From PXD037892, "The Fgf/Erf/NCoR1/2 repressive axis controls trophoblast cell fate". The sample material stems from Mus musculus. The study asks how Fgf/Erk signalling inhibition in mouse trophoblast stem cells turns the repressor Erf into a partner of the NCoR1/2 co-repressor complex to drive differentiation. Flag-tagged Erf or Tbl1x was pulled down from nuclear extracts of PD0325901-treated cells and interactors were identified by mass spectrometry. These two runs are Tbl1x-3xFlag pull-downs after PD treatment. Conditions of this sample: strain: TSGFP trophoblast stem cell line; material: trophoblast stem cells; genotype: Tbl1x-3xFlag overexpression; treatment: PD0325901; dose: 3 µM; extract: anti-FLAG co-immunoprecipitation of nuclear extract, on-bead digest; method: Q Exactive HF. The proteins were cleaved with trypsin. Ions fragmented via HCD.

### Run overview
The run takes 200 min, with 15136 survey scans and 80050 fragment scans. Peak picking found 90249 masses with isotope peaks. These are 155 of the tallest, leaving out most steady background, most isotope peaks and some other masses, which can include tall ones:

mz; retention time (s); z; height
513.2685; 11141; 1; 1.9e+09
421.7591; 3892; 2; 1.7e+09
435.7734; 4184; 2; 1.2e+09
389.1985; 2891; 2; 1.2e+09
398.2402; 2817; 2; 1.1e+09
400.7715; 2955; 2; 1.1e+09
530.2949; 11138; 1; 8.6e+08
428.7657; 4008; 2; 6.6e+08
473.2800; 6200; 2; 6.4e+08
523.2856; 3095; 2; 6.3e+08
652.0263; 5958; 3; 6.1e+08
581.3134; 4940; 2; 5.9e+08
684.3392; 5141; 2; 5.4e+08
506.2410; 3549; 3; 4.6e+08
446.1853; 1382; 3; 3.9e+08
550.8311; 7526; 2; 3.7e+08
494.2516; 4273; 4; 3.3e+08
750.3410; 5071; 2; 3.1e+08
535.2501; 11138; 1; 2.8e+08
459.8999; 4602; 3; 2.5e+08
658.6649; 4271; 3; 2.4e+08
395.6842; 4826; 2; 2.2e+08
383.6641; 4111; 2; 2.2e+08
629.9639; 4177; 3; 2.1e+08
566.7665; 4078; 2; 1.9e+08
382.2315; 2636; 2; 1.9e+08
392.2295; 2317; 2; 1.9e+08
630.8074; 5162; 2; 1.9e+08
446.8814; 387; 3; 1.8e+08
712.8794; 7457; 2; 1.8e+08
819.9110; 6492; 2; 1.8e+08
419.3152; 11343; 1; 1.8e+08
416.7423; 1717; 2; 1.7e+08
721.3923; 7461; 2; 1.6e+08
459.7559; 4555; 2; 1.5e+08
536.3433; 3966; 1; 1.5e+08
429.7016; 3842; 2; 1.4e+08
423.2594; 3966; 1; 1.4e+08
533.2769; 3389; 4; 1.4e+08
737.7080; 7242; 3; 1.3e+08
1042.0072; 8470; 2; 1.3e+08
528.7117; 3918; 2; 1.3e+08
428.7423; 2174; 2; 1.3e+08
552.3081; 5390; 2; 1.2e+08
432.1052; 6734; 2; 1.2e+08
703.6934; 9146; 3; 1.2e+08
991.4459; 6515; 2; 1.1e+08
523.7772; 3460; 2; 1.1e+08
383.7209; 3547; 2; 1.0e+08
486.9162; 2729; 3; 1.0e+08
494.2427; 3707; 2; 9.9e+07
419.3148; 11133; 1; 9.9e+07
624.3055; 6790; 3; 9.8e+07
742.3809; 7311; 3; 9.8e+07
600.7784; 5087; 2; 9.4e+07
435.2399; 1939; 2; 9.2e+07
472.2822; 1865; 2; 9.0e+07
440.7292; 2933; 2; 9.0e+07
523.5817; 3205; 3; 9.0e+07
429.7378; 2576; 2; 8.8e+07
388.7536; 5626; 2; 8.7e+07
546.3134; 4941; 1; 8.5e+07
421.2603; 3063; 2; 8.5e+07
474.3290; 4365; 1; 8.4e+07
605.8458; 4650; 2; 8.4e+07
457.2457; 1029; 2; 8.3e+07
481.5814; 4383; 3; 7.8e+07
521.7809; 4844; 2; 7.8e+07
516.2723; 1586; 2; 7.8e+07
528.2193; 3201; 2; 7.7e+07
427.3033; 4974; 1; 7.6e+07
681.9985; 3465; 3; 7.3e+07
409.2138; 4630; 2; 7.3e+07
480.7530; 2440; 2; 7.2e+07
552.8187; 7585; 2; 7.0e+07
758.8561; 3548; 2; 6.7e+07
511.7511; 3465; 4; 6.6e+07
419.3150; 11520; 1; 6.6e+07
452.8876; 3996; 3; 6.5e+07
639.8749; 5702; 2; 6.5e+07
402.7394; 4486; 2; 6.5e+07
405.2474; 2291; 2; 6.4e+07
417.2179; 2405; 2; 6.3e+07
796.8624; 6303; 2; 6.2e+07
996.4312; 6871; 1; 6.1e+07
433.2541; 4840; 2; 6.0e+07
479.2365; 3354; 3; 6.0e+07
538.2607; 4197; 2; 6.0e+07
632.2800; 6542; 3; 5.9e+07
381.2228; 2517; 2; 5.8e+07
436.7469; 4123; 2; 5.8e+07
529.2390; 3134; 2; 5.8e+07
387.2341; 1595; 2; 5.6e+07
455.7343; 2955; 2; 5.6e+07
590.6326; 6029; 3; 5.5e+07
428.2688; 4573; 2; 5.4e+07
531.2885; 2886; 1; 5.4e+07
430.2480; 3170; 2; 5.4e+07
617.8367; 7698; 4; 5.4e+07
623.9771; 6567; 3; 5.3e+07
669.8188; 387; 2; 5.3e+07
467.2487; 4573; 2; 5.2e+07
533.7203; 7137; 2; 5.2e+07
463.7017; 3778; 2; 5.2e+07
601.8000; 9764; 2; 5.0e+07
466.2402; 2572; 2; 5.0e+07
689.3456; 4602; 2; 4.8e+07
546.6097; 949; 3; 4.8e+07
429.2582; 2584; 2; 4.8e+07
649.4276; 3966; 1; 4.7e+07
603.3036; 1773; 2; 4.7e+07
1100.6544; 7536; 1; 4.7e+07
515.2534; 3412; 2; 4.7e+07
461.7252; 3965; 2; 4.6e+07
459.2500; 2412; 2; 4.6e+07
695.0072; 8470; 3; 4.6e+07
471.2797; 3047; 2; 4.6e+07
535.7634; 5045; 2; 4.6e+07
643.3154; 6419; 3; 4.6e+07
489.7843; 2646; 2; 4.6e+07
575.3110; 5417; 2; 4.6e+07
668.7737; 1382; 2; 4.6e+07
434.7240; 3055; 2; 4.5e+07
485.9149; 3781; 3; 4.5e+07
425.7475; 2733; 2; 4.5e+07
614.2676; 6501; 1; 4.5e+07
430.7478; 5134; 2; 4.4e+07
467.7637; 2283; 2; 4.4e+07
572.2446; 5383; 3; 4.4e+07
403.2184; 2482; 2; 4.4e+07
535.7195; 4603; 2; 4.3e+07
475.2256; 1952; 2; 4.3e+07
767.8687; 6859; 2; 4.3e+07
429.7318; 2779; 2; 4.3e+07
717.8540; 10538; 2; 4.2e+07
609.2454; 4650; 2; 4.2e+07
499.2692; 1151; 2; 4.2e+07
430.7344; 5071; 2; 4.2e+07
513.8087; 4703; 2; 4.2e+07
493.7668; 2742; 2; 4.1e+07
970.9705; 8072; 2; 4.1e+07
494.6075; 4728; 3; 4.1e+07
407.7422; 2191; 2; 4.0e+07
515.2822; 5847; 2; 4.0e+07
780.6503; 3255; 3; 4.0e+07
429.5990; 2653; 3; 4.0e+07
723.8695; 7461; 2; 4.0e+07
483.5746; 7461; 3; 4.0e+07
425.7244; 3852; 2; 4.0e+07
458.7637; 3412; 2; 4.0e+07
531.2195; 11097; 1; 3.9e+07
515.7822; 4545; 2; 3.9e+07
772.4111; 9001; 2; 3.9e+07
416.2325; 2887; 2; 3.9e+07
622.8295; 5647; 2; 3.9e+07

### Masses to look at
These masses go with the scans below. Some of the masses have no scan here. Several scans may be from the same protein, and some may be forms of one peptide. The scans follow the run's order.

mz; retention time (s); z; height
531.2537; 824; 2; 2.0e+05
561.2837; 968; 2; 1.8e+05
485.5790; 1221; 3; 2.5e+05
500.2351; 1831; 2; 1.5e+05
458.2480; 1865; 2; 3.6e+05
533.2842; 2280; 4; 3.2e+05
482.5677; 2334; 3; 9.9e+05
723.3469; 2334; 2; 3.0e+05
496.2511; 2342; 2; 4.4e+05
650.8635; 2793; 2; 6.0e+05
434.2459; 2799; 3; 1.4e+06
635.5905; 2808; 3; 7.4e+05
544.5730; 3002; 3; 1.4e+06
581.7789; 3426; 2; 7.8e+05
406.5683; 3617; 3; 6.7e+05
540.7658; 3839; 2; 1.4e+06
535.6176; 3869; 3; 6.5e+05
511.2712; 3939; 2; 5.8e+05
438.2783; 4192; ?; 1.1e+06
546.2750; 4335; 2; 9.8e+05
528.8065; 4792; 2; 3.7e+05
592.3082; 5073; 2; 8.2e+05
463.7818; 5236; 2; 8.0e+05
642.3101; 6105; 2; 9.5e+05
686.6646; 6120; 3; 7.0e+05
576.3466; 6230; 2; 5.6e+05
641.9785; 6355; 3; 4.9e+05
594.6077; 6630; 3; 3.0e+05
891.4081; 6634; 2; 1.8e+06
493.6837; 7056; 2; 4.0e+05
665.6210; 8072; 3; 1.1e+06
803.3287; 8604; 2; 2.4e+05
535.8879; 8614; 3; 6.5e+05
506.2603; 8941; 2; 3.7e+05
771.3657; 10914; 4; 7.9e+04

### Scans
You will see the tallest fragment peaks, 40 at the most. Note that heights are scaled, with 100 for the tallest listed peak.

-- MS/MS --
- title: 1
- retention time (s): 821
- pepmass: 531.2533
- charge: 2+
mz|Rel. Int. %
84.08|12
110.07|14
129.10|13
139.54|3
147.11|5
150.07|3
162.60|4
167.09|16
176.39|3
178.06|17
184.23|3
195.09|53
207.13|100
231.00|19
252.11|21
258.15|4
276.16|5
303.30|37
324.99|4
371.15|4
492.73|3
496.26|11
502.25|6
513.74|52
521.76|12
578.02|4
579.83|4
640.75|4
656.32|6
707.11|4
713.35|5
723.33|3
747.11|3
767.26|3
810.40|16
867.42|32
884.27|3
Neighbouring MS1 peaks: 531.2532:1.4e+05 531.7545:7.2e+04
Matched peaks: 84.08 imm(K-NH3); 110.07 imm(H); 129.10 y1-H2O; 147.11 y1; 167.09 a2; 195.09 b2; 252.11 b3; 258.15 y2-H2O; 276.16 y2; 502.25 y4; 656.32 y6; 713.35 y7; 810.40 y8; 867.42 y9
Match: GHGPGPGPEEK [secure, 99%]
Protein: Predicted gene 4779 (Gm4779, A0A1B0GR91)

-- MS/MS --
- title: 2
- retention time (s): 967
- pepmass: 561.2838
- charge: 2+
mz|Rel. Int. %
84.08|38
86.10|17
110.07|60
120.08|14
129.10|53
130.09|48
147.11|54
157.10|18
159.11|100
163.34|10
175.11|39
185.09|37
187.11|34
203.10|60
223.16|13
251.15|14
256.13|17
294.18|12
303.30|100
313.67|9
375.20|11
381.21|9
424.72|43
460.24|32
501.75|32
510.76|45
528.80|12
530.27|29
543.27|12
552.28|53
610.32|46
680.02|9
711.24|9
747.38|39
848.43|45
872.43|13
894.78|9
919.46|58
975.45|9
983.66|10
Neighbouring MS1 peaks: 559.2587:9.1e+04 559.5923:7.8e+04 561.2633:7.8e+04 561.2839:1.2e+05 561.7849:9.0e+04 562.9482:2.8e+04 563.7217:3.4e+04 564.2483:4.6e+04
Matched peaks: 84.08 imm(K-NH3); 110.07 imm(H); 120.08 imm(F); 129.10 y1-H2O; 130.09 y1-NH3; 147.11 y1; 175.11 a2; 185.09 b2-H2O; 203.10 b2; 256.13 b3-H2O; 294.18 y2; 381.21 y3; 424.72 y7++; 460.24 y8++; 501.75 y9-H2O++; 510.76 y9++; 552.28 parent-H2O++; 610.32 y5; 747.38 y6; 848.43 y7; 919.46 y8; 975.45 b9
Match: TTATHTQSFK [secure, 99%]
Protein: MAX gene-associated protein (Mga, A2AWL7)

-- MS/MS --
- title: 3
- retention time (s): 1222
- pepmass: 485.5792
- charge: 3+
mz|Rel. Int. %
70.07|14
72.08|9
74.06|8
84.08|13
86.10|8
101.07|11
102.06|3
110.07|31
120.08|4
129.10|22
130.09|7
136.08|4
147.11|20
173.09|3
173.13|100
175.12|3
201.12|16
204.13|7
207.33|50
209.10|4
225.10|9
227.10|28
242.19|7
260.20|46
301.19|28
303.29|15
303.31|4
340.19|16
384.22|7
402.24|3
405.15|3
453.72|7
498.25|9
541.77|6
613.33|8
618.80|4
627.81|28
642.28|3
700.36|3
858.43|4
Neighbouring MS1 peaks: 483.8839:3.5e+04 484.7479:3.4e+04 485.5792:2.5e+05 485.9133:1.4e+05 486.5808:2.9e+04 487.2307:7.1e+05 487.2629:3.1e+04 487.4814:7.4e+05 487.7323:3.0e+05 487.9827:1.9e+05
Matched peaks: 70.07 imm(P); 72.08 imm(V); 74.06 y1++; 84.08 imm(K-NH3); 110.07 imm(H); 129.10 y1-H2O; 130.09 y1-NH3; 147.11 y1; 173.09 internal TA; 173.13 a2; 201.12 b2; 204.13 y2; 225.10 internal SH; 301.19 y3; 384.22 y4-H2O; 402.24 y4; 498.25 y10++; 541.77 y11++; 613.33 y6; 618.80 y13-H2O++; 627.81 y13++; 700.36 y7; 858.43 y9
Match: TVTASHSASPNTPGK [secure, 99%]
Protein: MAX gene-associated protein (Mga, A2AWL7)

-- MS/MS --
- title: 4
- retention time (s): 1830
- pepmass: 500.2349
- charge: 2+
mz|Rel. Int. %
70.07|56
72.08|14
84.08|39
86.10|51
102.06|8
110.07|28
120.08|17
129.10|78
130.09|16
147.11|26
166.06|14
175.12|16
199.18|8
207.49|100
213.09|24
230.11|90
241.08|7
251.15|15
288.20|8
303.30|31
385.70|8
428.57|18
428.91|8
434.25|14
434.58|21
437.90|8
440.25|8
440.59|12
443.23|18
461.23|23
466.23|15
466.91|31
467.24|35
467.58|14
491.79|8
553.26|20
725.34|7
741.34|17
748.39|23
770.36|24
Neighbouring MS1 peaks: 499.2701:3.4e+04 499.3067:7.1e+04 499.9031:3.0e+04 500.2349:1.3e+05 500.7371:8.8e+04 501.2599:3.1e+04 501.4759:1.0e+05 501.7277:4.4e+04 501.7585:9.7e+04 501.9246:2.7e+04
Matched peaks: 70.07 imm(P); 72.08 imm(V); 110.07 imm(H); 120.08 imm(F); 213.09 y2-NH3; 230.11 y2; 443.23 y4; 770.36 b7
Match: FANHSVNPN [outside chance, 30%]
Protein: Histone-lysine N-methyltransferase EZH2 (Ezh2, Q61188) (or a close relative), if the peptide is right

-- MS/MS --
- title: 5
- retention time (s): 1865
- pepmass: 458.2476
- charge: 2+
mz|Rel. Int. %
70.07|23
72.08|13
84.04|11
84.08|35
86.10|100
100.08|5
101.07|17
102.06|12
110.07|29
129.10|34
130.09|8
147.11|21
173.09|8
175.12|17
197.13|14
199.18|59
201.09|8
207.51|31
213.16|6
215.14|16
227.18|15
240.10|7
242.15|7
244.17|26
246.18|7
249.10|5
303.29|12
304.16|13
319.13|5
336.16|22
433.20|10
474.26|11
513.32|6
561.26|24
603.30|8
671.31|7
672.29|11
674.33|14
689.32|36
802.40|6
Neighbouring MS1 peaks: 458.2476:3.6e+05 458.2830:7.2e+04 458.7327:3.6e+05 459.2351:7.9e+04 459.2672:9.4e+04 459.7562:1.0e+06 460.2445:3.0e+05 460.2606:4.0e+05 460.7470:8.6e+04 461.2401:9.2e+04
Matched peaks: 84.04 imm(E-H2O); 86.10 imm(L/I); 101.07 imm(Q); 102.06 imm(E); 175.12 y1; 199.18 a2; 227.18 b2; 242.15 internal LQ; 304.16 y2; 336.16 y5-H2O++; 433.20 y3; 561.26 y4; 671.31 y5-H2O; 672.29 y5-NH3; 689.32 y5; 802.40 y6
Match: LLQQEER [secure, 99%]
Protein: Nucleolar protein 10 (Nol10, Q5RJG1)

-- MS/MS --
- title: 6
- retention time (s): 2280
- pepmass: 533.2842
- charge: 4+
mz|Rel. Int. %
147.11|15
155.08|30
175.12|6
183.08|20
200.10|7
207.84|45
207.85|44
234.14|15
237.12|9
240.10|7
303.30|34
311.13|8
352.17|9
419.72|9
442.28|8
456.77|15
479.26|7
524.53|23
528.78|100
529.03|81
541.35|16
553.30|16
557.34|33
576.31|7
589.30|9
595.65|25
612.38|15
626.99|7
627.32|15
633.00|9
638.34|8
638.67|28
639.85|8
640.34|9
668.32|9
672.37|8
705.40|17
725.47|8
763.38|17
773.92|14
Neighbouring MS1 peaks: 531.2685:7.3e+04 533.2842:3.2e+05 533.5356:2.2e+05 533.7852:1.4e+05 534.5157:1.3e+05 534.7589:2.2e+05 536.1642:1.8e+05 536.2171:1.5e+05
Matched peaks: 147.11 y1; 155.08 internal PG; 183.08 b2-NH3; 200.10 b2; 234.14 y2; 311.13 b3-NH3; 352.17 b6-H2O++; 456.77 y9++; 528.78 parent-H2O++++; 529.03 parent-NH3++++; 576.31 y11-NH3++; 633.00 b17+++; 639.85 y12-H2O++; 640.34 y12-NH3++; 705.40 y13++; 773.92 y14++
Match: QAQQQHLQQQGTRPPGLSK [probable, 90%]
Protein: MAX gene-associated protein (Mga, A2AWL7)

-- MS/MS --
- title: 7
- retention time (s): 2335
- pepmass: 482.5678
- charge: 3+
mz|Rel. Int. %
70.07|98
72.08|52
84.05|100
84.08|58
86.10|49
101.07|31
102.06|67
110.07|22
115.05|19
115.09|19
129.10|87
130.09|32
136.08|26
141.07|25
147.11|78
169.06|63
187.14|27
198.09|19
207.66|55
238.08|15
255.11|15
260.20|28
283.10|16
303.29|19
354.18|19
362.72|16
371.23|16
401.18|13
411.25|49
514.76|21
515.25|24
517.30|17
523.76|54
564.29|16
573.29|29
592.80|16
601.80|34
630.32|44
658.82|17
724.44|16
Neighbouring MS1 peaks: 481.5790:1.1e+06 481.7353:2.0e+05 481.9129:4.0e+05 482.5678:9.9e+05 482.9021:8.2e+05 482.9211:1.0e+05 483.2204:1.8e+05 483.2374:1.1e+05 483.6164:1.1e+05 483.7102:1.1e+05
Matched peaks: 72.08 imm(V); 84.05 imm(E-H2O); 84.08 imm(K-NH3); 86.10 imm(L/I); 101.07 imm(Q); 102.06 a1; 115.05 internal GG; 129.10 y1-H2O; 130.09 y1-NH3; 147.11 y1; 169.06 b2-H2O; 260.20 y2; 283.10 b4-H2O; 371.23 y3-NH3; 401.18 internal RED; 514.76 y8-H2O++; 515.25 y8-NH3++; 517.30 y4; 523.76 y8++; 564.29 y9-H2O++; 573.29 y9++; 592.80 y10-H2O++; 601.80 y10++; 630.32 y11++; 658.82 y12++
Match: EGGGVREDEEQLK [secure, 99%]
Protein: MAX gene-associated protein (Mga, A2AWL7)

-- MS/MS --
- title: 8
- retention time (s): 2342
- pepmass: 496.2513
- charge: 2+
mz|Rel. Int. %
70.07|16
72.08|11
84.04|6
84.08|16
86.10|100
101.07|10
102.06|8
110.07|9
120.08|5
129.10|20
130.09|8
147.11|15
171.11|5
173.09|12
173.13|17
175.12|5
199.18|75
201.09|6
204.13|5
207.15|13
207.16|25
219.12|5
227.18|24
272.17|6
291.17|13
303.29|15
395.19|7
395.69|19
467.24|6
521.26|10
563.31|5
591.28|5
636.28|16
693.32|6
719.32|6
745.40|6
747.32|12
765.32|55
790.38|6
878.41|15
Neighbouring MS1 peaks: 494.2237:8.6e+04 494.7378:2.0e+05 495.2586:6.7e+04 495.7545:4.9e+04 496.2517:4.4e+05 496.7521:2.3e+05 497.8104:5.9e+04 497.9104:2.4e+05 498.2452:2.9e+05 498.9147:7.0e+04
Matched peaks: 84.04 imm(E-H2O); 84.08 imm(K-NH3); 86.10 imm(L/I); 102.06 imm(E); 129.10 y1-H2O; 130.09 y1-NH3; 147.11 y1; 199.18 a2; 204.13 y2; 227.18 b2; 291.17 y3; 521.26 y5; 636.28 y6; 747.32 y7-H2O; 765.32 y7; 878.41 y8
Match: LLEDTESGK [secure, 99%]
Protein: Calcineurin-binding protein cabin-1 (Cabin1, G3X8Q1)

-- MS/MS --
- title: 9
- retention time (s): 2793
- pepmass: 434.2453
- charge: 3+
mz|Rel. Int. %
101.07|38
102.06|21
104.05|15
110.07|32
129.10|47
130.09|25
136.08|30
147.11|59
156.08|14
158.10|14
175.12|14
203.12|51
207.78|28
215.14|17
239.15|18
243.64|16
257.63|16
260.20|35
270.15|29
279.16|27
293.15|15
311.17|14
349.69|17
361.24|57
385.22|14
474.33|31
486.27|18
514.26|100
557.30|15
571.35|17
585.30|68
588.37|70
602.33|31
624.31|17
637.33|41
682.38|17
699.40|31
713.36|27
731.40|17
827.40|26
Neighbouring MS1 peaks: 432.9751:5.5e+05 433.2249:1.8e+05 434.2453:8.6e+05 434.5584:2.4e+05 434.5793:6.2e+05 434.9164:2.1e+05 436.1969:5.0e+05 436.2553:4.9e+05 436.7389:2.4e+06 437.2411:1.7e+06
Matched peaks: 101.07 imm(Q); 102.06 imm(E); 129.10 y1-H2O; 130.09 y1-NH3; 147.11 y1; 215.14 internal LT; 239.15 b2-NH3; 257.63 b4++; 260.20 y2; 293.15 b5++; 361.24 y3; 385.22 b3; 474.33 y4; 486.27 a4; 514.26 b4; 557.30 a5; 571.35 y5-NH3; 585.30 b5; 588.37 y5; 699.40 y6-NH3; 713.36 b6; 827.40 b7
Match: VREEAQNLTLK [secure, 99%]
Protein: Isoform 2 of CLIP-associating protein 2 (Clasp2, Q8BRT1-5) (or a close relative)

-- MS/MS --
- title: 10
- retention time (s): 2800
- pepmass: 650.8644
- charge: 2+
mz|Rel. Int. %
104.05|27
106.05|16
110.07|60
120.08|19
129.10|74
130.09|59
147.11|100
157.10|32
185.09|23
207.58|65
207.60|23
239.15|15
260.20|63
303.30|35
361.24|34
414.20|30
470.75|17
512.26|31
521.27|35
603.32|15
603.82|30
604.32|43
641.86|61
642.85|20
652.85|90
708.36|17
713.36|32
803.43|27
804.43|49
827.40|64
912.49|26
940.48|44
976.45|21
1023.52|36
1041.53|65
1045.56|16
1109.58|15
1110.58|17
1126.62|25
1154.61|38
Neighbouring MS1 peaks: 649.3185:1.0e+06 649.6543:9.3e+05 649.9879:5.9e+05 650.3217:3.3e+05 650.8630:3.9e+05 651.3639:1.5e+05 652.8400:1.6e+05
Same neutral mass as scan 9, in a different charge state and at about the same time. The peaks in common include scan 9's b6, b7, y1, y2 and y3.
Matched peaks: 129.10 y1-H2O; 130.09 y1-NH3; 147.11 y1; 239.15 b2-NH3; 260.20 y2; 361.24 y3; 414.20 b7++; 470.75 b8++; 512.26 b9-H2O++; 521.27 b9++; 641.86 parent-H2O++; 713.36 b6; 827.40 b7; 912.49 a8; 940.48 b8; 1023.52 b9-H2O; 1041.53 b9; 1045.56 y9; 1126.62 a10; 1154.61 b10
Match: VREEAQNLTLK [secure, 99%]
Protein: Isoform 2 of CLIP-associating protein 2 (Clasp2, Q8BRT1-5) (or a close relative)

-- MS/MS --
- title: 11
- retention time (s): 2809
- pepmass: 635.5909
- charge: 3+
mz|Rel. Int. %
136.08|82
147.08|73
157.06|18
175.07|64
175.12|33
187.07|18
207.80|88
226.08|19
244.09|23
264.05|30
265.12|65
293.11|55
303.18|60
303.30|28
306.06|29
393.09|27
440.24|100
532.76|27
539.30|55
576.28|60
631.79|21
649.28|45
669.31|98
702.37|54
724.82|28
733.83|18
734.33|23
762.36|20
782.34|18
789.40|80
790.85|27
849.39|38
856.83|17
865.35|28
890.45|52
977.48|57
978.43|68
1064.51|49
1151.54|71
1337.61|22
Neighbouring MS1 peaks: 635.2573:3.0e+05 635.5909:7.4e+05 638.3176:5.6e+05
Matched peaks: 136.08 imm(Y); 147.08 a2; 157.06 b2-H2O; 175.07 b2; 175.12 y1; 187.07 internal EG; 226.08 internal NE-H2O; 244.09 internal NE; 264.05 internal C(+45.99)N; 303.18 y2; 306.06 b3-H2O; 393.09 internal C(+45.99)NE; 440.24 y3; 532.76 y9++; 539.30 y4; 576.28 y10++; 631.79 y11-H2O++; 669.31 y12++; 702.37 y5; 724.82 y13-H2O++; 733.83 y13++; 734.33 y13++ isotope; 782.34 y14-NH3++; 789.40 y6; 790.85 y14++; 856.83 y15-NH3++; 865.35 y15++; 890.45 y7; 977.48 y8; 1064.51 y9; 1151.54 y10; 1337.61 y12
Match: SSC(+45.99)NEGESSSTSYVHQR at M+1 [secure, 99%]
Protein: MAX gene-associated protein (Mga, A2AWL7)

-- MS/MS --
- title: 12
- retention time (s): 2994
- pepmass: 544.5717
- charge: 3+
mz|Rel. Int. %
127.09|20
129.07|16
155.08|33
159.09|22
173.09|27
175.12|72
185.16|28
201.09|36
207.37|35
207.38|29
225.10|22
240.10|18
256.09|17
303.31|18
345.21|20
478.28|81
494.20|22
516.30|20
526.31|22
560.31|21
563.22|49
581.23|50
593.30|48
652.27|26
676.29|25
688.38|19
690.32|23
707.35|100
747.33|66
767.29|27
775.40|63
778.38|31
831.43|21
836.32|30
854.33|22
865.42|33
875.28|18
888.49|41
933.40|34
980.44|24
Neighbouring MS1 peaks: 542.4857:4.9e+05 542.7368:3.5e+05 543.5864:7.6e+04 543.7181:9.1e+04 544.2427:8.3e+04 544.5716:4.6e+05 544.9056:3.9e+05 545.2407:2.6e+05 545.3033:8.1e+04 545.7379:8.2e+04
Matched peaks: 127.09 internal GP-CO; 155.08 internal GP; 175.12 y1; 225.10 b2; 478.28 y4; 494.20 b5; 563.22 b6-H2O; 581.23 b6; 593.30 y5; 652.27 b7; 690.32 y6-NH3; 707.35 y6; 767.29 b8; 778.38 y7; 836.32 b9-H2O; 854.33 b9; 865.42 y8; 980.44 y9
Match: HSGPN(+0.98)SADSANDGFVR [probable, 95%]
Protein: Heterogeneous nuclear ribonucleoprotein F (Hnrnpf, Q9Z2X1)

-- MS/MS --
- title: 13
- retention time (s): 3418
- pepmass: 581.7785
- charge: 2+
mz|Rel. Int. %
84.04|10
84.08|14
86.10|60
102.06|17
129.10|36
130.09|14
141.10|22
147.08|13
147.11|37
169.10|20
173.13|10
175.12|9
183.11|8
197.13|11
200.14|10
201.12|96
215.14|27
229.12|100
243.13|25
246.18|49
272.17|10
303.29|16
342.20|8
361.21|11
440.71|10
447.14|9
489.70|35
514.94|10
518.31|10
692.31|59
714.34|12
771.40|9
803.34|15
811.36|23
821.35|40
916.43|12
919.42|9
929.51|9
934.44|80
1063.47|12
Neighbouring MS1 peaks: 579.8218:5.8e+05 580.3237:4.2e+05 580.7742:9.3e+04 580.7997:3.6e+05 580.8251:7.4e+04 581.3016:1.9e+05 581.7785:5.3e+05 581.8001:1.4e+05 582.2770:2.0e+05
Matched peaks: 84.04 imm(E-H2O); 84.08 imm(K-NH3); 86.10 imm(L/I); 102.06 imm(E); 129.10 y1-H2O; 130.09 y1-NH3; 147.11 y1; 201.12 a2; 215.14 internal EL-CO; 229.12 b2; 243.13 internal EL; 246.18 y2; 342.20 b3; 361.21 y3; 447.14 internal SEDD; 692.31 y6; 803.34 y7-H2O; 821.35 y7; 916.43 y8-H2O; 934.44 y8; 1063.47 y9
Match: VELESEDDVK [secure, 99%]
Protein: Heterogeneous nuclear ribonucleoprotein F (Hnrnpf, Q9Z2X1)

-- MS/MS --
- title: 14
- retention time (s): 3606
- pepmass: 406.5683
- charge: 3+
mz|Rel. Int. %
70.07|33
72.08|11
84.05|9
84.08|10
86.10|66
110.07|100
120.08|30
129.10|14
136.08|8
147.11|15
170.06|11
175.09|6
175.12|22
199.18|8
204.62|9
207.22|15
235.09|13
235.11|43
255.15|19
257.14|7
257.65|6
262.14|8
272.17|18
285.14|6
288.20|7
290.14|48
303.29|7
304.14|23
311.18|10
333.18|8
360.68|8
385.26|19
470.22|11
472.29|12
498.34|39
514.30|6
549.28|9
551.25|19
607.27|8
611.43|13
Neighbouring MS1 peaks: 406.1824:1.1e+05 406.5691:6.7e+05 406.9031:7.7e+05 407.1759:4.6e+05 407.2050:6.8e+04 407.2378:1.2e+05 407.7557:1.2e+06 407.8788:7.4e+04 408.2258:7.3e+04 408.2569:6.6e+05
Matched peaks: 70.07 imm(P); 84.05 imm(Q-NH3); 86.10 imm(L/I); 110.07 imm(H); 120.08 imm(F); 175.12 y1; 255.15 y2-NH3; 257.14 a2; 272.17 y2; 285.14 b2; 304.14 b5++; 360.68 b6++; 385.26 y3; 470.22 b4; 498.34 y4; 607.27 b5; 611.43 y5
Match: HFQGHLLLPR [secure, 99%]
Protein: MAX gene-associated protein (Mga, A2AWL7)

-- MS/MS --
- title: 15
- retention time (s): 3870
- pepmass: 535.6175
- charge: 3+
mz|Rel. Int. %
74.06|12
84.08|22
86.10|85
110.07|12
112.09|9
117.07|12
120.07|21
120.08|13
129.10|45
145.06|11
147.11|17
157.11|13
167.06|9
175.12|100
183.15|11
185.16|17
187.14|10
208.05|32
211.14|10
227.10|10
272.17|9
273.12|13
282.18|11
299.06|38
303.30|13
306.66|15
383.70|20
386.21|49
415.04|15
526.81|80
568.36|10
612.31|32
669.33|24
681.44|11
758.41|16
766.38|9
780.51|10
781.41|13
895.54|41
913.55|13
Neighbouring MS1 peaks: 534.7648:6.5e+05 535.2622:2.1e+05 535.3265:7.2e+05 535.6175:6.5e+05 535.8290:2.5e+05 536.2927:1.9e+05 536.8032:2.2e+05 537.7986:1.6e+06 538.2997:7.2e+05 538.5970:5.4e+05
Matched peaks: 84.08 imm(K-NH3); 86.10 imm(L/I); 112.09 imm(R-NH3); 157.11 y1-H2O; 175.12 y1; 282.18 internal PLA; 306.66 y6++; 383.70 y8++; 386.21 y4; 612.31 y6; 669.33 y7; 766.38 y8
Match: KLPLADGSGPGPEPGGR [probable, 90%]
Protein: Calcineurin-binding protein cabin-1 (Cabin1, G3X8Q1)

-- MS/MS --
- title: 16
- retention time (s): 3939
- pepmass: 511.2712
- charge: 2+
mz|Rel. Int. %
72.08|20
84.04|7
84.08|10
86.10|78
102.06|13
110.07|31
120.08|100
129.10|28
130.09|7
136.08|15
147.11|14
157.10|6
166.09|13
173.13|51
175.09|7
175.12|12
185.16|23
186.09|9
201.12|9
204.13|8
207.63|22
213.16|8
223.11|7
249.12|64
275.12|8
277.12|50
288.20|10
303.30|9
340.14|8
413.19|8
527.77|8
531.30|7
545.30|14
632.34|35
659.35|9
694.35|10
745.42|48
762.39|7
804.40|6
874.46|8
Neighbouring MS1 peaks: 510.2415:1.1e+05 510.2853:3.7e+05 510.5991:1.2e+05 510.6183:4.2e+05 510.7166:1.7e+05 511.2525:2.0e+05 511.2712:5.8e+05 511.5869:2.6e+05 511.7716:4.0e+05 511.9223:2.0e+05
Matched peaks: 72.08 imm(V); 84.04 imm(E-H2O); 84.08 imm(K-NH3); 86.10 imm(L/I); 102.06 imm(E); 120.08 imm(F); 129.10 y1-H2O; 130.09 y1-NH3; 147.11 y1; 173.13 internal LS-CO; 201.12 internal LS; 249.12 a2; 277.12 b2; 545.30 y5; 632.34 y6; 745.42 y7; 874.46 y8
Match: FELSGNQVK [secure, 99%]
Protein: MAX gene-associated protein (Mga, A2AWL7)

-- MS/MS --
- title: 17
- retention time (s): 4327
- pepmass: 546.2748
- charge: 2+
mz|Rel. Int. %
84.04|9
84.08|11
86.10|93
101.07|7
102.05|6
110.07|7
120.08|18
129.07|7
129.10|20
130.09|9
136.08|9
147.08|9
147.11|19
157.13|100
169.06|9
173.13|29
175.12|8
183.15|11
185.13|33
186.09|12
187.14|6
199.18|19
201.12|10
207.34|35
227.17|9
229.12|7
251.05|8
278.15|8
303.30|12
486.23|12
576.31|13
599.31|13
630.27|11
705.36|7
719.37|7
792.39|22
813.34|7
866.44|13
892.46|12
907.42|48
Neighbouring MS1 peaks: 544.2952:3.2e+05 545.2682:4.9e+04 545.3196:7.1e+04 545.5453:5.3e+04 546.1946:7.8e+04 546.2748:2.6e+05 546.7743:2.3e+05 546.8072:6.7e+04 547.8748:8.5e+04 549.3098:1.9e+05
Matched peaks: 84.04 imm(E-H2O); 84.08 imm(K-NH3); 86.10 imm(L/I); 102.05 imm(E); 129.10 y1-H2O; 130.09 y1-NH3; 147.11 y1; 157.13 a2; 185.13 b2; 186.09 internal AN; 201.12 internal LD-CO; 229.12 internal LD; 278.15 y2; 576.31 y5; 705.36 y6; 792.39 y7; 907.42 y8
Match: ALDSEANIMK [secure, 99%]
Protein: MAX gene-associated protein (Mga, A2AWL7)

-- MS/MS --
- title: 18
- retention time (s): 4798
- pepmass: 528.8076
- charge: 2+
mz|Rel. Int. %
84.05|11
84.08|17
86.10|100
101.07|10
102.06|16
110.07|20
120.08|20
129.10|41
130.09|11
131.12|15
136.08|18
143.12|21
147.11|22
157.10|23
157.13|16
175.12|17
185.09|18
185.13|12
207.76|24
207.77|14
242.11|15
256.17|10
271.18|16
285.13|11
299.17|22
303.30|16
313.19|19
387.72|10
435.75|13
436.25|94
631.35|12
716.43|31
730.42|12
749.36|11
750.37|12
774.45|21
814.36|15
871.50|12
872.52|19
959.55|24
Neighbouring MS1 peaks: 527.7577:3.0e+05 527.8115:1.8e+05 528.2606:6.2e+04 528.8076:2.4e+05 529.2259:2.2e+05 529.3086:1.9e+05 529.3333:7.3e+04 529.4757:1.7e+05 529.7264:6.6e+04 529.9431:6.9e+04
Matched peaks: 84.08 imm(K-NH3); 86.10 imm(L/I); 129.10 y1-H2O; 130.09 y1-NH3; 147.11 y1; 157.10 a2; 185.09 b2; 242.11 b3; 256.17 internal AAL; 299.17 internal ALN; 716.43 y7; 872.52 y9; 959.55 y10
Match: PSGVSAALNLK [secure, 99%]
Protein: Ribosomal RNA-processing protein 7 homolog A (Rrp7a, Q9D1C9)

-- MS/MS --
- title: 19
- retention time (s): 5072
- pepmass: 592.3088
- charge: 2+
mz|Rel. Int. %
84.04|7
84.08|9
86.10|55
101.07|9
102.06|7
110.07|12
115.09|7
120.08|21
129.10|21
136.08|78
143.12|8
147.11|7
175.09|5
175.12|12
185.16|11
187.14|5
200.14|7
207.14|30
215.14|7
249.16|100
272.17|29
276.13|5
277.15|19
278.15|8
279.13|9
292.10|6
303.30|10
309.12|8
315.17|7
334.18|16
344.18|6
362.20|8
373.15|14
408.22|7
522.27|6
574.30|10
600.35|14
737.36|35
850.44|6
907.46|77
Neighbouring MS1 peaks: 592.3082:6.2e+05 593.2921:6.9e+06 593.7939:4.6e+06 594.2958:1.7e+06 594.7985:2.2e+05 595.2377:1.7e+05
Matched peaks: 84.04 imm(Q-NH3); 84.08 imm(K-NH3); 86.10 imm(L/I); 101.07 imm(Q); 120.08 imm(F); 129.10 y1-H2O; 136.08 imm(Y); 147.11 y1; 249.16 a2; 277.15 b2; 334.18 b3; 408.22 y3; 522.27 y4; 737.36 y6; 850.44 y7; 907.46 y8
Match: YIGISQNFNK [secure, 99%]
Protein: MAX gene-associated protein (Mga, A2AWL7)

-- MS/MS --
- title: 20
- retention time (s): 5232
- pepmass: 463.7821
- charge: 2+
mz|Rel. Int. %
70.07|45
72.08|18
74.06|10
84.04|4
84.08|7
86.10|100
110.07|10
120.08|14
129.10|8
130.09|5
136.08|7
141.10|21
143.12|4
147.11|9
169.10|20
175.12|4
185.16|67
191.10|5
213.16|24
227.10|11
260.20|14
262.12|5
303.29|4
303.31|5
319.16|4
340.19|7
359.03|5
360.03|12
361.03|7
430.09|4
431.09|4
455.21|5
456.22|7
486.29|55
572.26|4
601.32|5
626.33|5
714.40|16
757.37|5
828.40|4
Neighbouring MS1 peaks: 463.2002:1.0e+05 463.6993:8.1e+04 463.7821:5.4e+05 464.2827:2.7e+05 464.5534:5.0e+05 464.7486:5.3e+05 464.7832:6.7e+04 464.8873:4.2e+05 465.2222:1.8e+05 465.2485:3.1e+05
Matched peaks: 70.07 imm(P); 72.08 imm(V); 84.04 imm(E-H2O); 84.08 imm(K-NH3); 86.10 imm(L/I); 129.10 y1-H2O; 130.09 y1-NH3; 147.11 y1; 185.16 a2; 213.16 b2; 227.10 internal PE; 260.20 y2; 340.19 internal PEI; 455.21 internal IDPE; 486.29 y4; 601.32 y5; 714.40 y6
Match: IVIDPEIK [secure, 99%]
Protein: MAX gene-associated protein (Mga, A2AWL7)

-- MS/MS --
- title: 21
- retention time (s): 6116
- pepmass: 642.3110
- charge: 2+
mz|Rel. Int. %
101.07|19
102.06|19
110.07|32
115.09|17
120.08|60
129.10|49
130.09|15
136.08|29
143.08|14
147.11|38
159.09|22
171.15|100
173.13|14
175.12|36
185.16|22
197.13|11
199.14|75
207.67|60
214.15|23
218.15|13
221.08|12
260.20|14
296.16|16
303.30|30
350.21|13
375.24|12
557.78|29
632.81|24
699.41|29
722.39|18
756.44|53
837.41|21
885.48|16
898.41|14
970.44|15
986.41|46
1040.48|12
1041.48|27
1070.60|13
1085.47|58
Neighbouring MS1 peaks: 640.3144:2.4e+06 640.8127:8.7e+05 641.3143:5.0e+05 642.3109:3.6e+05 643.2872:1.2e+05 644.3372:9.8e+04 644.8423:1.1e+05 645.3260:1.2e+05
Matched peaks: 120.08 imm(F); 129.10 y1-H2O; 130.09 y1-NH3; 147.11 y1; 171.15 a2; 199.14 b2; 296.16 y6-NH3++; 722.39 y7; 837.41 y8; 986.41 y9; 1085.47 y10
Match: VVVC(+45.99)DNGTGFVK [probable, 90%]
Protein: Actin-related protein 2 (Actr2, P61161)

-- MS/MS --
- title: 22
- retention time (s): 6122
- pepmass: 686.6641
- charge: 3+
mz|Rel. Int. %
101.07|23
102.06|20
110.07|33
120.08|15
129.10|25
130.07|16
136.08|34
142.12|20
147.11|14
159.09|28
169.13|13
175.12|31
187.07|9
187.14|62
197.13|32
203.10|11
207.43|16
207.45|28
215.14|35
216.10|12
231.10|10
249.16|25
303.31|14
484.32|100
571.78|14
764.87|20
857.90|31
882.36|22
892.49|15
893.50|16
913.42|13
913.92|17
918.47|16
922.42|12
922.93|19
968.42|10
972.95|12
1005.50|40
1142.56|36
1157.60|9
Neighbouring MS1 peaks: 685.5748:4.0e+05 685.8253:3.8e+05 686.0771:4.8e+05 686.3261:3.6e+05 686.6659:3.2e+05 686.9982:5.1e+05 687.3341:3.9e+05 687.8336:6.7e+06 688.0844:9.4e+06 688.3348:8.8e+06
Matched peaks: 102.06 imm(E); 110.07 imm(H); 120.08 imm(F); 175.12 y1; 187.07 internal EG; 187.14 a2; 197.13 b2-H2O; 203.10 internal TE-CO; 215.14 b2; 231.10 internal TE; 484.32 y4; 571.78 y10++; 764.87 y14++; 857.90 y16++; 913.42 y17-H2O++; 913.92 y17-NH3++; 918.47 y8; 922.42 y17++; 922.93 y17++ isotope; 972.95 y18++; 1005.50 y9; 1142.56 y10
Match: LTEGEGSEIHSGDFDPVLR [secure, 99%]
Protein: MAX gene-associated protein (Mga, A2AWL7)

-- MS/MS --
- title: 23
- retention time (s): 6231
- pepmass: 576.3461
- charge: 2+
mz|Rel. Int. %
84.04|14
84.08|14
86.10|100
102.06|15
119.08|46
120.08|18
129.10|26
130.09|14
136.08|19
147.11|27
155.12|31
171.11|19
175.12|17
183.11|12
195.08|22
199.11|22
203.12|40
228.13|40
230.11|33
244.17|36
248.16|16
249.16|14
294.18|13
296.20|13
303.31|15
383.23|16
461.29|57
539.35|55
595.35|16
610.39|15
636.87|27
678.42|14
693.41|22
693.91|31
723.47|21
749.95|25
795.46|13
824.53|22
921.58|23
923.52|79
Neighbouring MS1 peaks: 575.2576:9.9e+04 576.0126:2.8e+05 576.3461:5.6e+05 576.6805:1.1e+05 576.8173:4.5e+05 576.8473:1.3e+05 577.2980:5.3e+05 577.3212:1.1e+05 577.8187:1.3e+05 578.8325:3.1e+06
Matched peaks: 84.08 imm(K-NH3); 86.10 imm(L/I); 129.10 y1-H2O; 130.09 y1-NH3; 147.11 y1; 203.12 a2; 244.17 y2; 296.20 internal PVV; 383.23 internal PTLA; 461.29 y9++; 539.35 y5; 610.39 y6; 723.47 y7; 824.53 y8; 921.58 y9
Match: VMPTLAPVVPK [secure, 99%]
Protein: MAX gene-associated protein (Mga, A2AWL7)

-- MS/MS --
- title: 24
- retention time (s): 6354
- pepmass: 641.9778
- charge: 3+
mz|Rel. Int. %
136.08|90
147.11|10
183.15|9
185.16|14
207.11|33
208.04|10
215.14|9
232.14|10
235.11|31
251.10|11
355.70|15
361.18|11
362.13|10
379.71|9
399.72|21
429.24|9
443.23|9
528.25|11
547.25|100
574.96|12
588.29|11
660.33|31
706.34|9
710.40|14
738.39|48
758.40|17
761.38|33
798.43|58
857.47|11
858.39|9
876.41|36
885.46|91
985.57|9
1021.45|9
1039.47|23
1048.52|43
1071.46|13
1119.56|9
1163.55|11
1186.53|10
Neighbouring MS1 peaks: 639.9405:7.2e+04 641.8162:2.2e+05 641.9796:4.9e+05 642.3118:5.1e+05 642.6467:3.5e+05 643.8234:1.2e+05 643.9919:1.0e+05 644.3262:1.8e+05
Matched peaks: 136.08 imm(Y); 215.14 internal TL; 232.14 y2; 361.18 y3; 443.23 b8++; 528.25 b5; 547.25 y5; 660.33 y6; 710.40 a7; 738.39 b7; 761.38 y7; 857.47 a8; 858.39 y8-H2O; 876.41 y8; 885.46 b8; 1021.45 y9-H2O; 1039.47 y9; 1048.52 b9; 1163.55 b10; 1186.53 y10
Match: AANRDPLFYDTLGEEGR [secure, 99%]
Protein: MAX gene-associated protein (Mga, A2AWL7)

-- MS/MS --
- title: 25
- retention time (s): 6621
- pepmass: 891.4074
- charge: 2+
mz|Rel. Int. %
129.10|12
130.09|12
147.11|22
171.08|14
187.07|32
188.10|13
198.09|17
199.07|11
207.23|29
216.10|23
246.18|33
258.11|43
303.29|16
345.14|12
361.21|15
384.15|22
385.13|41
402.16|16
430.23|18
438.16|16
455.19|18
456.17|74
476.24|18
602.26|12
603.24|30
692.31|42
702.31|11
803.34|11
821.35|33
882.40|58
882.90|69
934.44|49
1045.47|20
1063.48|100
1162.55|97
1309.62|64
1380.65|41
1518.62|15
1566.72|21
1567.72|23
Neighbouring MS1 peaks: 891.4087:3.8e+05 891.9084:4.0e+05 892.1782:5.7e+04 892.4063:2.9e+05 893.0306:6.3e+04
Compared with scan 13, the neutral mass is about 619.26 Da heavier. Recurring here: scan 13's y1, y2, y3, y6, y7, y8 and y9.
Matched peaks: 129.10 y1-H2O; 130.09 y1-NH3; 147.11 y1; 187.07 internal GE; 188.10 a2; 198.09 b2-H2O; 199.07 b2-NH3; 216.10 b2; 246.18 y2; 258.11 internal GEA; 345.14 internal SGEA; 361.21 y3; 384.15 b4-H2O; 385.13 b4-NH3; 402.16 b4; 455.19 b5-H2O; 456.17 b5-NH3; 476.24 y4; 602.26 b6-H2O; 603.24 b6-NH3; 692.31 y6; 702.31 b7-NH3; 803.34 y7-H2O; 821.35 y7; 882.40 parent-H2O++; 882.90 parent-H2O++ isotope; 934.44 y8; 1045.47 y9-H2O; 1063.48 y9; 1162.55 y10; 1309.62 y11; 1380.65 y12; 1518.62 b14-H2O; 1566.72 y14; 1567.72 y14 isotope
Match: QSGEAFVELESEDDVK [secure, 99%]
Protein: Heterogeneous nuclear ribonucleoprotein F (Hnrnpf, Q9Z2X1)

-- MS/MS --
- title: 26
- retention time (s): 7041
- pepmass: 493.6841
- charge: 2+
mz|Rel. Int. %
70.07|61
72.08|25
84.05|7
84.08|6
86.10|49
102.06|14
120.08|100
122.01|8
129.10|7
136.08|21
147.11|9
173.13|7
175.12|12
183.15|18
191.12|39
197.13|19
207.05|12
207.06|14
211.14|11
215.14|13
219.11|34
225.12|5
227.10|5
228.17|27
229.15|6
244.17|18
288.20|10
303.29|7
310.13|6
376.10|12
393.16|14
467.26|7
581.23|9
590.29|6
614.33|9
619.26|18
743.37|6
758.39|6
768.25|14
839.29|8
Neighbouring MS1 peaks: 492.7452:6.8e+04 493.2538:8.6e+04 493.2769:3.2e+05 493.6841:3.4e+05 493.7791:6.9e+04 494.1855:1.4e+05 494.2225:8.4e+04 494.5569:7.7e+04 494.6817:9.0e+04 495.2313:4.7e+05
Matched peaks: 70.07 imm(P); 84.05 imm(E-H2O); 84.08 imm(K-NH3); 102.06 imm(E); 120.08 imm(F); 129.10 y1-H2O; 147.11 y1; 191.12 a2; 219.11 b2; 227.10 internal PE; 244.17 y2; 310.13 y5++; 376.10 internal C(+45.99)PE; 393.16 y3; 619.26 y5; 768.25 y6; 839.29 y7
Match: FAC(+45.99)PEC(+45.99)PK [secure, 99%]
Protein: Transcription factor Sp1 (Sp1, O89090)

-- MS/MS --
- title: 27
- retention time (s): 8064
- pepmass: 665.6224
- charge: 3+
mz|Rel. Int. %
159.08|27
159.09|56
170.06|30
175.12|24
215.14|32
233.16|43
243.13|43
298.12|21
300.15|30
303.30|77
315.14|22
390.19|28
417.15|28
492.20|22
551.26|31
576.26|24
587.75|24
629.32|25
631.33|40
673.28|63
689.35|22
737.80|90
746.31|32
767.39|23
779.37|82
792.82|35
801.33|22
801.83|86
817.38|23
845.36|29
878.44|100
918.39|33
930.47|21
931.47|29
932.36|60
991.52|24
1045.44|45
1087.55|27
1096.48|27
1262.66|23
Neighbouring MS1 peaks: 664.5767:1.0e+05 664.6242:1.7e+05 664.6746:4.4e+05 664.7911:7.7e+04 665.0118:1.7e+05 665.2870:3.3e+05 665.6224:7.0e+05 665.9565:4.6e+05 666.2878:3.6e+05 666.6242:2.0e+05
Matched peaks: 159.08 b2; 576.26 y5; 689.35 y6; 918.39 y15++; 1096.48 y9
Match: SAFC(+45.99)SDKLDEYLENEGK at M+1 [probable, 85%]
Protein: MAX gene-associated protein (Mga, A2AWL7)

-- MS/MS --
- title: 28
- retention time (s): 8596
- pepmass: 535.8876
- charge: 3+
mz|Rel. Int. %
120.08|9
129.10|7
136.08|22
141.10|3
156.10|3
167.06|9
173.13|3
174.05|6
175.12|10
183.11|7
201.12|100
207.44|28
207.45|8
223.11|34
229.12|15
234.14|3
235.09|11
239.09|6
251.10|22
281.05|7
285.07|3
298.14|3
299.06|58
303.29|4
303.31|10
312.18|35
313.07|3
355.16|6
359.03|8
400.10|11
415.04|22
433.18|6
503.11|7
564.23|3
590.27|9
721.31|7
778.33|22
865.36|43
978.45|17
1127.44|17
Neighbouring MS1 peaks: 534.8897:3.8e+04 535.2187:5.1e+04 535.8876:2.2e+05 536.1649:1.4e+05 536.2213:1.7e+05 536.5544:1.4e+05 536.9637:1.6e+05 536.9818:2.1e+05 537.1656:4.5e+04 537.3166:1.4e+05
Matched peaks: 136.08 imm(Y); 175.12 y1; 201.12 a2; 223.11 internal SY-CO; 229.12 b2; 251.10 internal SY; 285.07 internal YC(+45.99)-CO; 298.14 b3-H2O; 312.18 y2; 313.07 internal YC(+45.99); 400.10 internal SYC(+45.99); 433.18 y7++; 564.23 y9++; 590.27 y4; 721.31 y5; 778.33 y6; 865.36 y7; 978.45 y8; 1127.44 y9
Match: DLSYC(+45.99)LSGMYDHR [secure, 99%]
Protein: Heterogeneous nuclear ribonucleoprotein F (Hnrnpf, Q9Z2X1)

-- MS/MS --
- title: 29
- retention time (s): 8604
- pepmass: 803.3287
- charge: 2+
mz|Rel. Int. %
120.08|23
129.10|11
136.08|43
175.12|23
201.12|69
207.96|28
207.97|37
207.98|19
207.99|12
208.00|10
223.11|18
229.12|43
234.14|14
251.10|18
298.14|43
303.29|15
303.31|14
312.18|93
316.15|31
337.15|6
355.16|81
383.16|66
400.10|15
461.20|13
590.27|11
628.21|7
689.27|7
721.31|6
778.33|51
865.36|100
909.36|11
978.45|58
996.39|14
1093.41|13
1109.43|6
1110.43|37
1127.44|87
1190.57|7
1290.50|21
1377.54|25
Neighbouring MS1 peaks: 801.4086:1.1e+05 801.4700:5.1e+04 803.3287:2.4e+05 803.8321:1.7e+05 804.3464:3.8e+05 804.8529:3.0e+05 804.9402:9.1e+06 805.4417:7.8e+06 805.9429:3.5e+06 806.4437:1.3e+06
The same neutral mass as scan 28, in a different charge state and at about the same time. The peaks in common include scan 28's y1, y2, y4, y5, y6, y7, y8 and y9.
Matched peaks: 136.08 imm(Y); 175.12 y1; 201.12 a2; 223.11 internal SY-CO; 229.12 b2; 251.10 internal SY; 298.14 b3-H2O; 312.18 y2; 316.15 b3; 400.10 internal SYC(+45.99); 461.20 b4-H2O; 590.27 y4; 628.21 b5; 689.27 y11++; 721.31 y5; 778.33 y6; 865.36 y7; 978.45 y8; 1109.43 y9-H2O; 1127.44 y9; 1290.50 y10; 1377.54 y11
Match: DLSYC(+45.99)LSGMYDHR [secure, 99%]
Protein: Heterogeneous nuclear ribonucleoprotein F (Hnrnpf, Q9Z2X1)

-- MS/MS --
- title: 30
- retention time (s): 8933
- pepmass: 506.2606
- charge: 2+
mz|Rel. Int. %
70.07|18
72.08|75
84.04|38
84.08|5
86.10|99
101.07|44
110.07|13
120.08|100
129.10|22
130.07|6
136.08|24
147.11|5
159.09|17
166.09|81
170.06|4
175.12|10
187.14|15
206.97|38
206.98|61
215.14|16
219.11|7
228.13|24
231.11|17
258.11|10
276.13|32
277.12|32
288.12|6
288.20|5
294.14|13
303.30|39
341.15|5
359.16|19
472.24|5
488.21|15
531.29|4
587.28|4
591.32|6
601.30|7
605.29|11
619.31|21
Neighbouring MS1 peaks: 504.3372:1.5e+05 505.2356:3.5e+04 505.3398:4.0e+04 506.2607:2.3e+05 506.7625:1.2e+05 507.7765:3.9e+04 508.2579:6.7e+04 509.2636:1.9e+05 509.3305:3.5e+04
Matched peaks: 72.08 imm(V); 84.04 imm(E-H2O); 86.10 imm(L/I); 101.07 imm(Q); 120.08 imm(F); 166.09 y1; 187.14 a2; 215.14 b2; 219.11 internal AF; 228.13 internal VQ; 258.11 internal GEA; 276.13 y2-H2O; 277.12 y2-NH3; 288.12 internal TGE; 294.14 y2; 359.16 internal TGEA; 472.24 b5; 591.32 a6; 601.30 b6-H2O; 619.31 b6
Match: ITGEAFVQF [secure, 99%]
Protein: Heterogeneous nuclear ribonucleoprotein F (Hnrnpf, Q9Z2X1)

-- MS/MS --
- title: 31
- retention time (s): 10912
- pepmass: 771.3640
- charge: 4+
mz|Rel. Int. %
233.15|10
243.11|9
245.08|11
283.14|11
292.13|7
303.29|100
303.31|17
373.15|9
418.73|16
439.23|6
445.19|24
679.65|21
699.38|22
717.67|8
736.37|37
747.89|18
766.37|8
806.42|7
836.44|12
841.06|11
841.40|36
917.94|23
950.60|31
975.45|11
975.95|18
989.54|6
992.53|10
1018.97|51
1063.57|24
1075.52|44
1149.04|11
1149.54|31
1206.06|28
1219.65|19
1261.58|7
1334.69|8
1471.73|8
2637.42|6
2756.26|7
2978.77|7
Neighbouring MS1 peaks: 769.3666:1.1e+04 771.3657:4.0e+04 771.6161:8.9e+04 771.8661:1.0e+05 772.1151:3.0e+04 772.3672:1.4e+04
Matched peaks: 243.11 internal QN; 245.08 internal ED; 418.73 y6++; 439.23 y3; 445.19 b4; 679.65 y18+++; 699.38 y5; 736.37 y13++; 766.37 y20+++; 836.44 y6; 917.94 y16++; 975.45 y17++; 975.95 y17++ isotope; 992.53 y8; 1018.97 y18++; 1063.57 y9; 1075.52 y19++; 1149.04 y20++; 1206.06 y21++; 1219.65 y11; 1261.58 y22-NH3++; 1334.69 y12; 1471.73 y13
Match: SIEDVQNFLSDC(+45.99)TIHDGVAGVHFIYTR [secure, 99%]
Protein: Heterogeneous nuclear ribonucleoprotein F (Hnrnpf, Q9Z2X1)

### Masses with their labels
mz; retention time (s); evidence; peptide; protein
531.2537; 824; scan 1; GHGPGPGPEEK; Predicted gene 4779 (A0A1B0GR91)
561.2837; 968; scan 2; TTATHTQSFK; Mga
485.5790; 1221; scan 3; TVTASHSASPNTPGK; Mga
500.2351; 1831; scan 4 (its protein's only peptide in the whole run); FANHSVNPN (only a guess); Ezh2 (or a close relative), if the peptide is right (rests on one peptide)
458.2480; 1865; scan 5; LLQQEER; Nol10
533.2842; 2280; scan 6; QAQQQHLQQQGTRPPGLSK; Mga
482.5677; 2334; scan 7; EGGGVREDEEQLK; Mga
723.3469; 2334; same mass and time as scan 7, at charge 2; EGGGVREDEEQLK; Mga
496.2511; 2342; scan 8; LLEDTESGK; Cabin1
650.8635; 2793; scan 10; VREEAQNLTLK; Clasp2 (or a close relative)
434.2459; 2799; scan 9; VREEAQNLTLK; Clasp2 (or a close relative)
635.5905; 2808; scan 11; SSC(+45.99)NEGESSSTSYVHQR at M+1; Mga
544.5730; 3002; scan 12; HSGPN(+0.98)SADSANDGFVR; Hnrnpf
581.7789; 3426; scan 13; VELESEDDVK; Hnrnpf
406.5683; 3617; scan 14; HFQGHLLLPR; Mga
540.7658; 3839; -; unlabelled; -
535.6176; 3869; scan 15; KLPLADGSGPGPEPGGR; Cabin1
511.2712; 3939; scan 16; FELSGNQVK; Mga
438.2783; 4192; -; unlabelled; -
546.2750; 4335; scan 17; ALDSEANIMK; Mga
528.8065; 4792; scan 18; PSGVSAALNLK; Rrp7a
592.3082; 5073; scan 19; YIGISQNFNK; Mga
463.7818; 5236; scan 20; IVIDPEIK; Mga
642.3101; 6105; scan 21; VVVC(+45.99)DNGTGFVK; Actr2
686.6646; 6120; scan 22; LTEGEGSEIHSGDFDPVLR; Mga
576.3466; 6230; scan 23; VMPTLAPVVPK; Mga
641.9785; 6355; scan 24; AANRDPLFYDTLGEEGR; Mga
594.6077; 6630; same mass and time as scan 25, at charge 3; QSGEAFVELESEDDVK; Hnrnpf
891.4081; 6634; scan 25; QSGEAFVELESEDDVK; Hnrnpf
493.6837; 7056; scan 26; FAC(+45.99)PEC(+45.99)PK; Sp1
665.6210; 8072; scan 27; SAFC(+45.99)SDKLDEYLENEGK at M+1; Mga
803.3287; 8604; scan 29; DLSYC(+45.99)LSGMYDHR; Hnrnpf
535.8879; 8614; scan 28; DLSYC(+45.99)LSGMYDHR; Hnrnpf
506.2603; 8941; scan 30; ITGEAFVQF; Hnrnpf
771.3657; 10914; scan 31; SIEDVQNFLSDC(+45.99)TIHDGVAGVHFIYTR; Hnrnpf

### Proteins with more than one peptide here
- Scans 2, 3, 6, 7, 11, 14, 16, 17, 19, 20, 22, 23, 24 and 27: 14 peptides of MAX gene-associated protein (Mga, A2AWL7). These scans cover residues 294-312, 596-610, 817-833, 969-987, 1100-1129, 1304-1320, 1952-1961, 2085-2093, 2132-2141, 2210-2219, 2308-2317, 2867-2874 and 2980-2990 of its 3003 residues.
- Scans 8 and 15: 2 peptides of Calcineurin-binding protein cabin-1 (Cabin1, G3X8Q1). These scans cover residues 1708-1724 and 1850-1858 of its 2187 residues.
- Scans 12, 13, 25, 28, 29, 30 and 31: 6 peptides of Heterogeneous nuclear ribonucleoprotein F (Hnrnpf, Q9Z2X1). These scans cover residues 23-49, 53-68, 99-114, 151-159 and 263-275 of its 415 residues.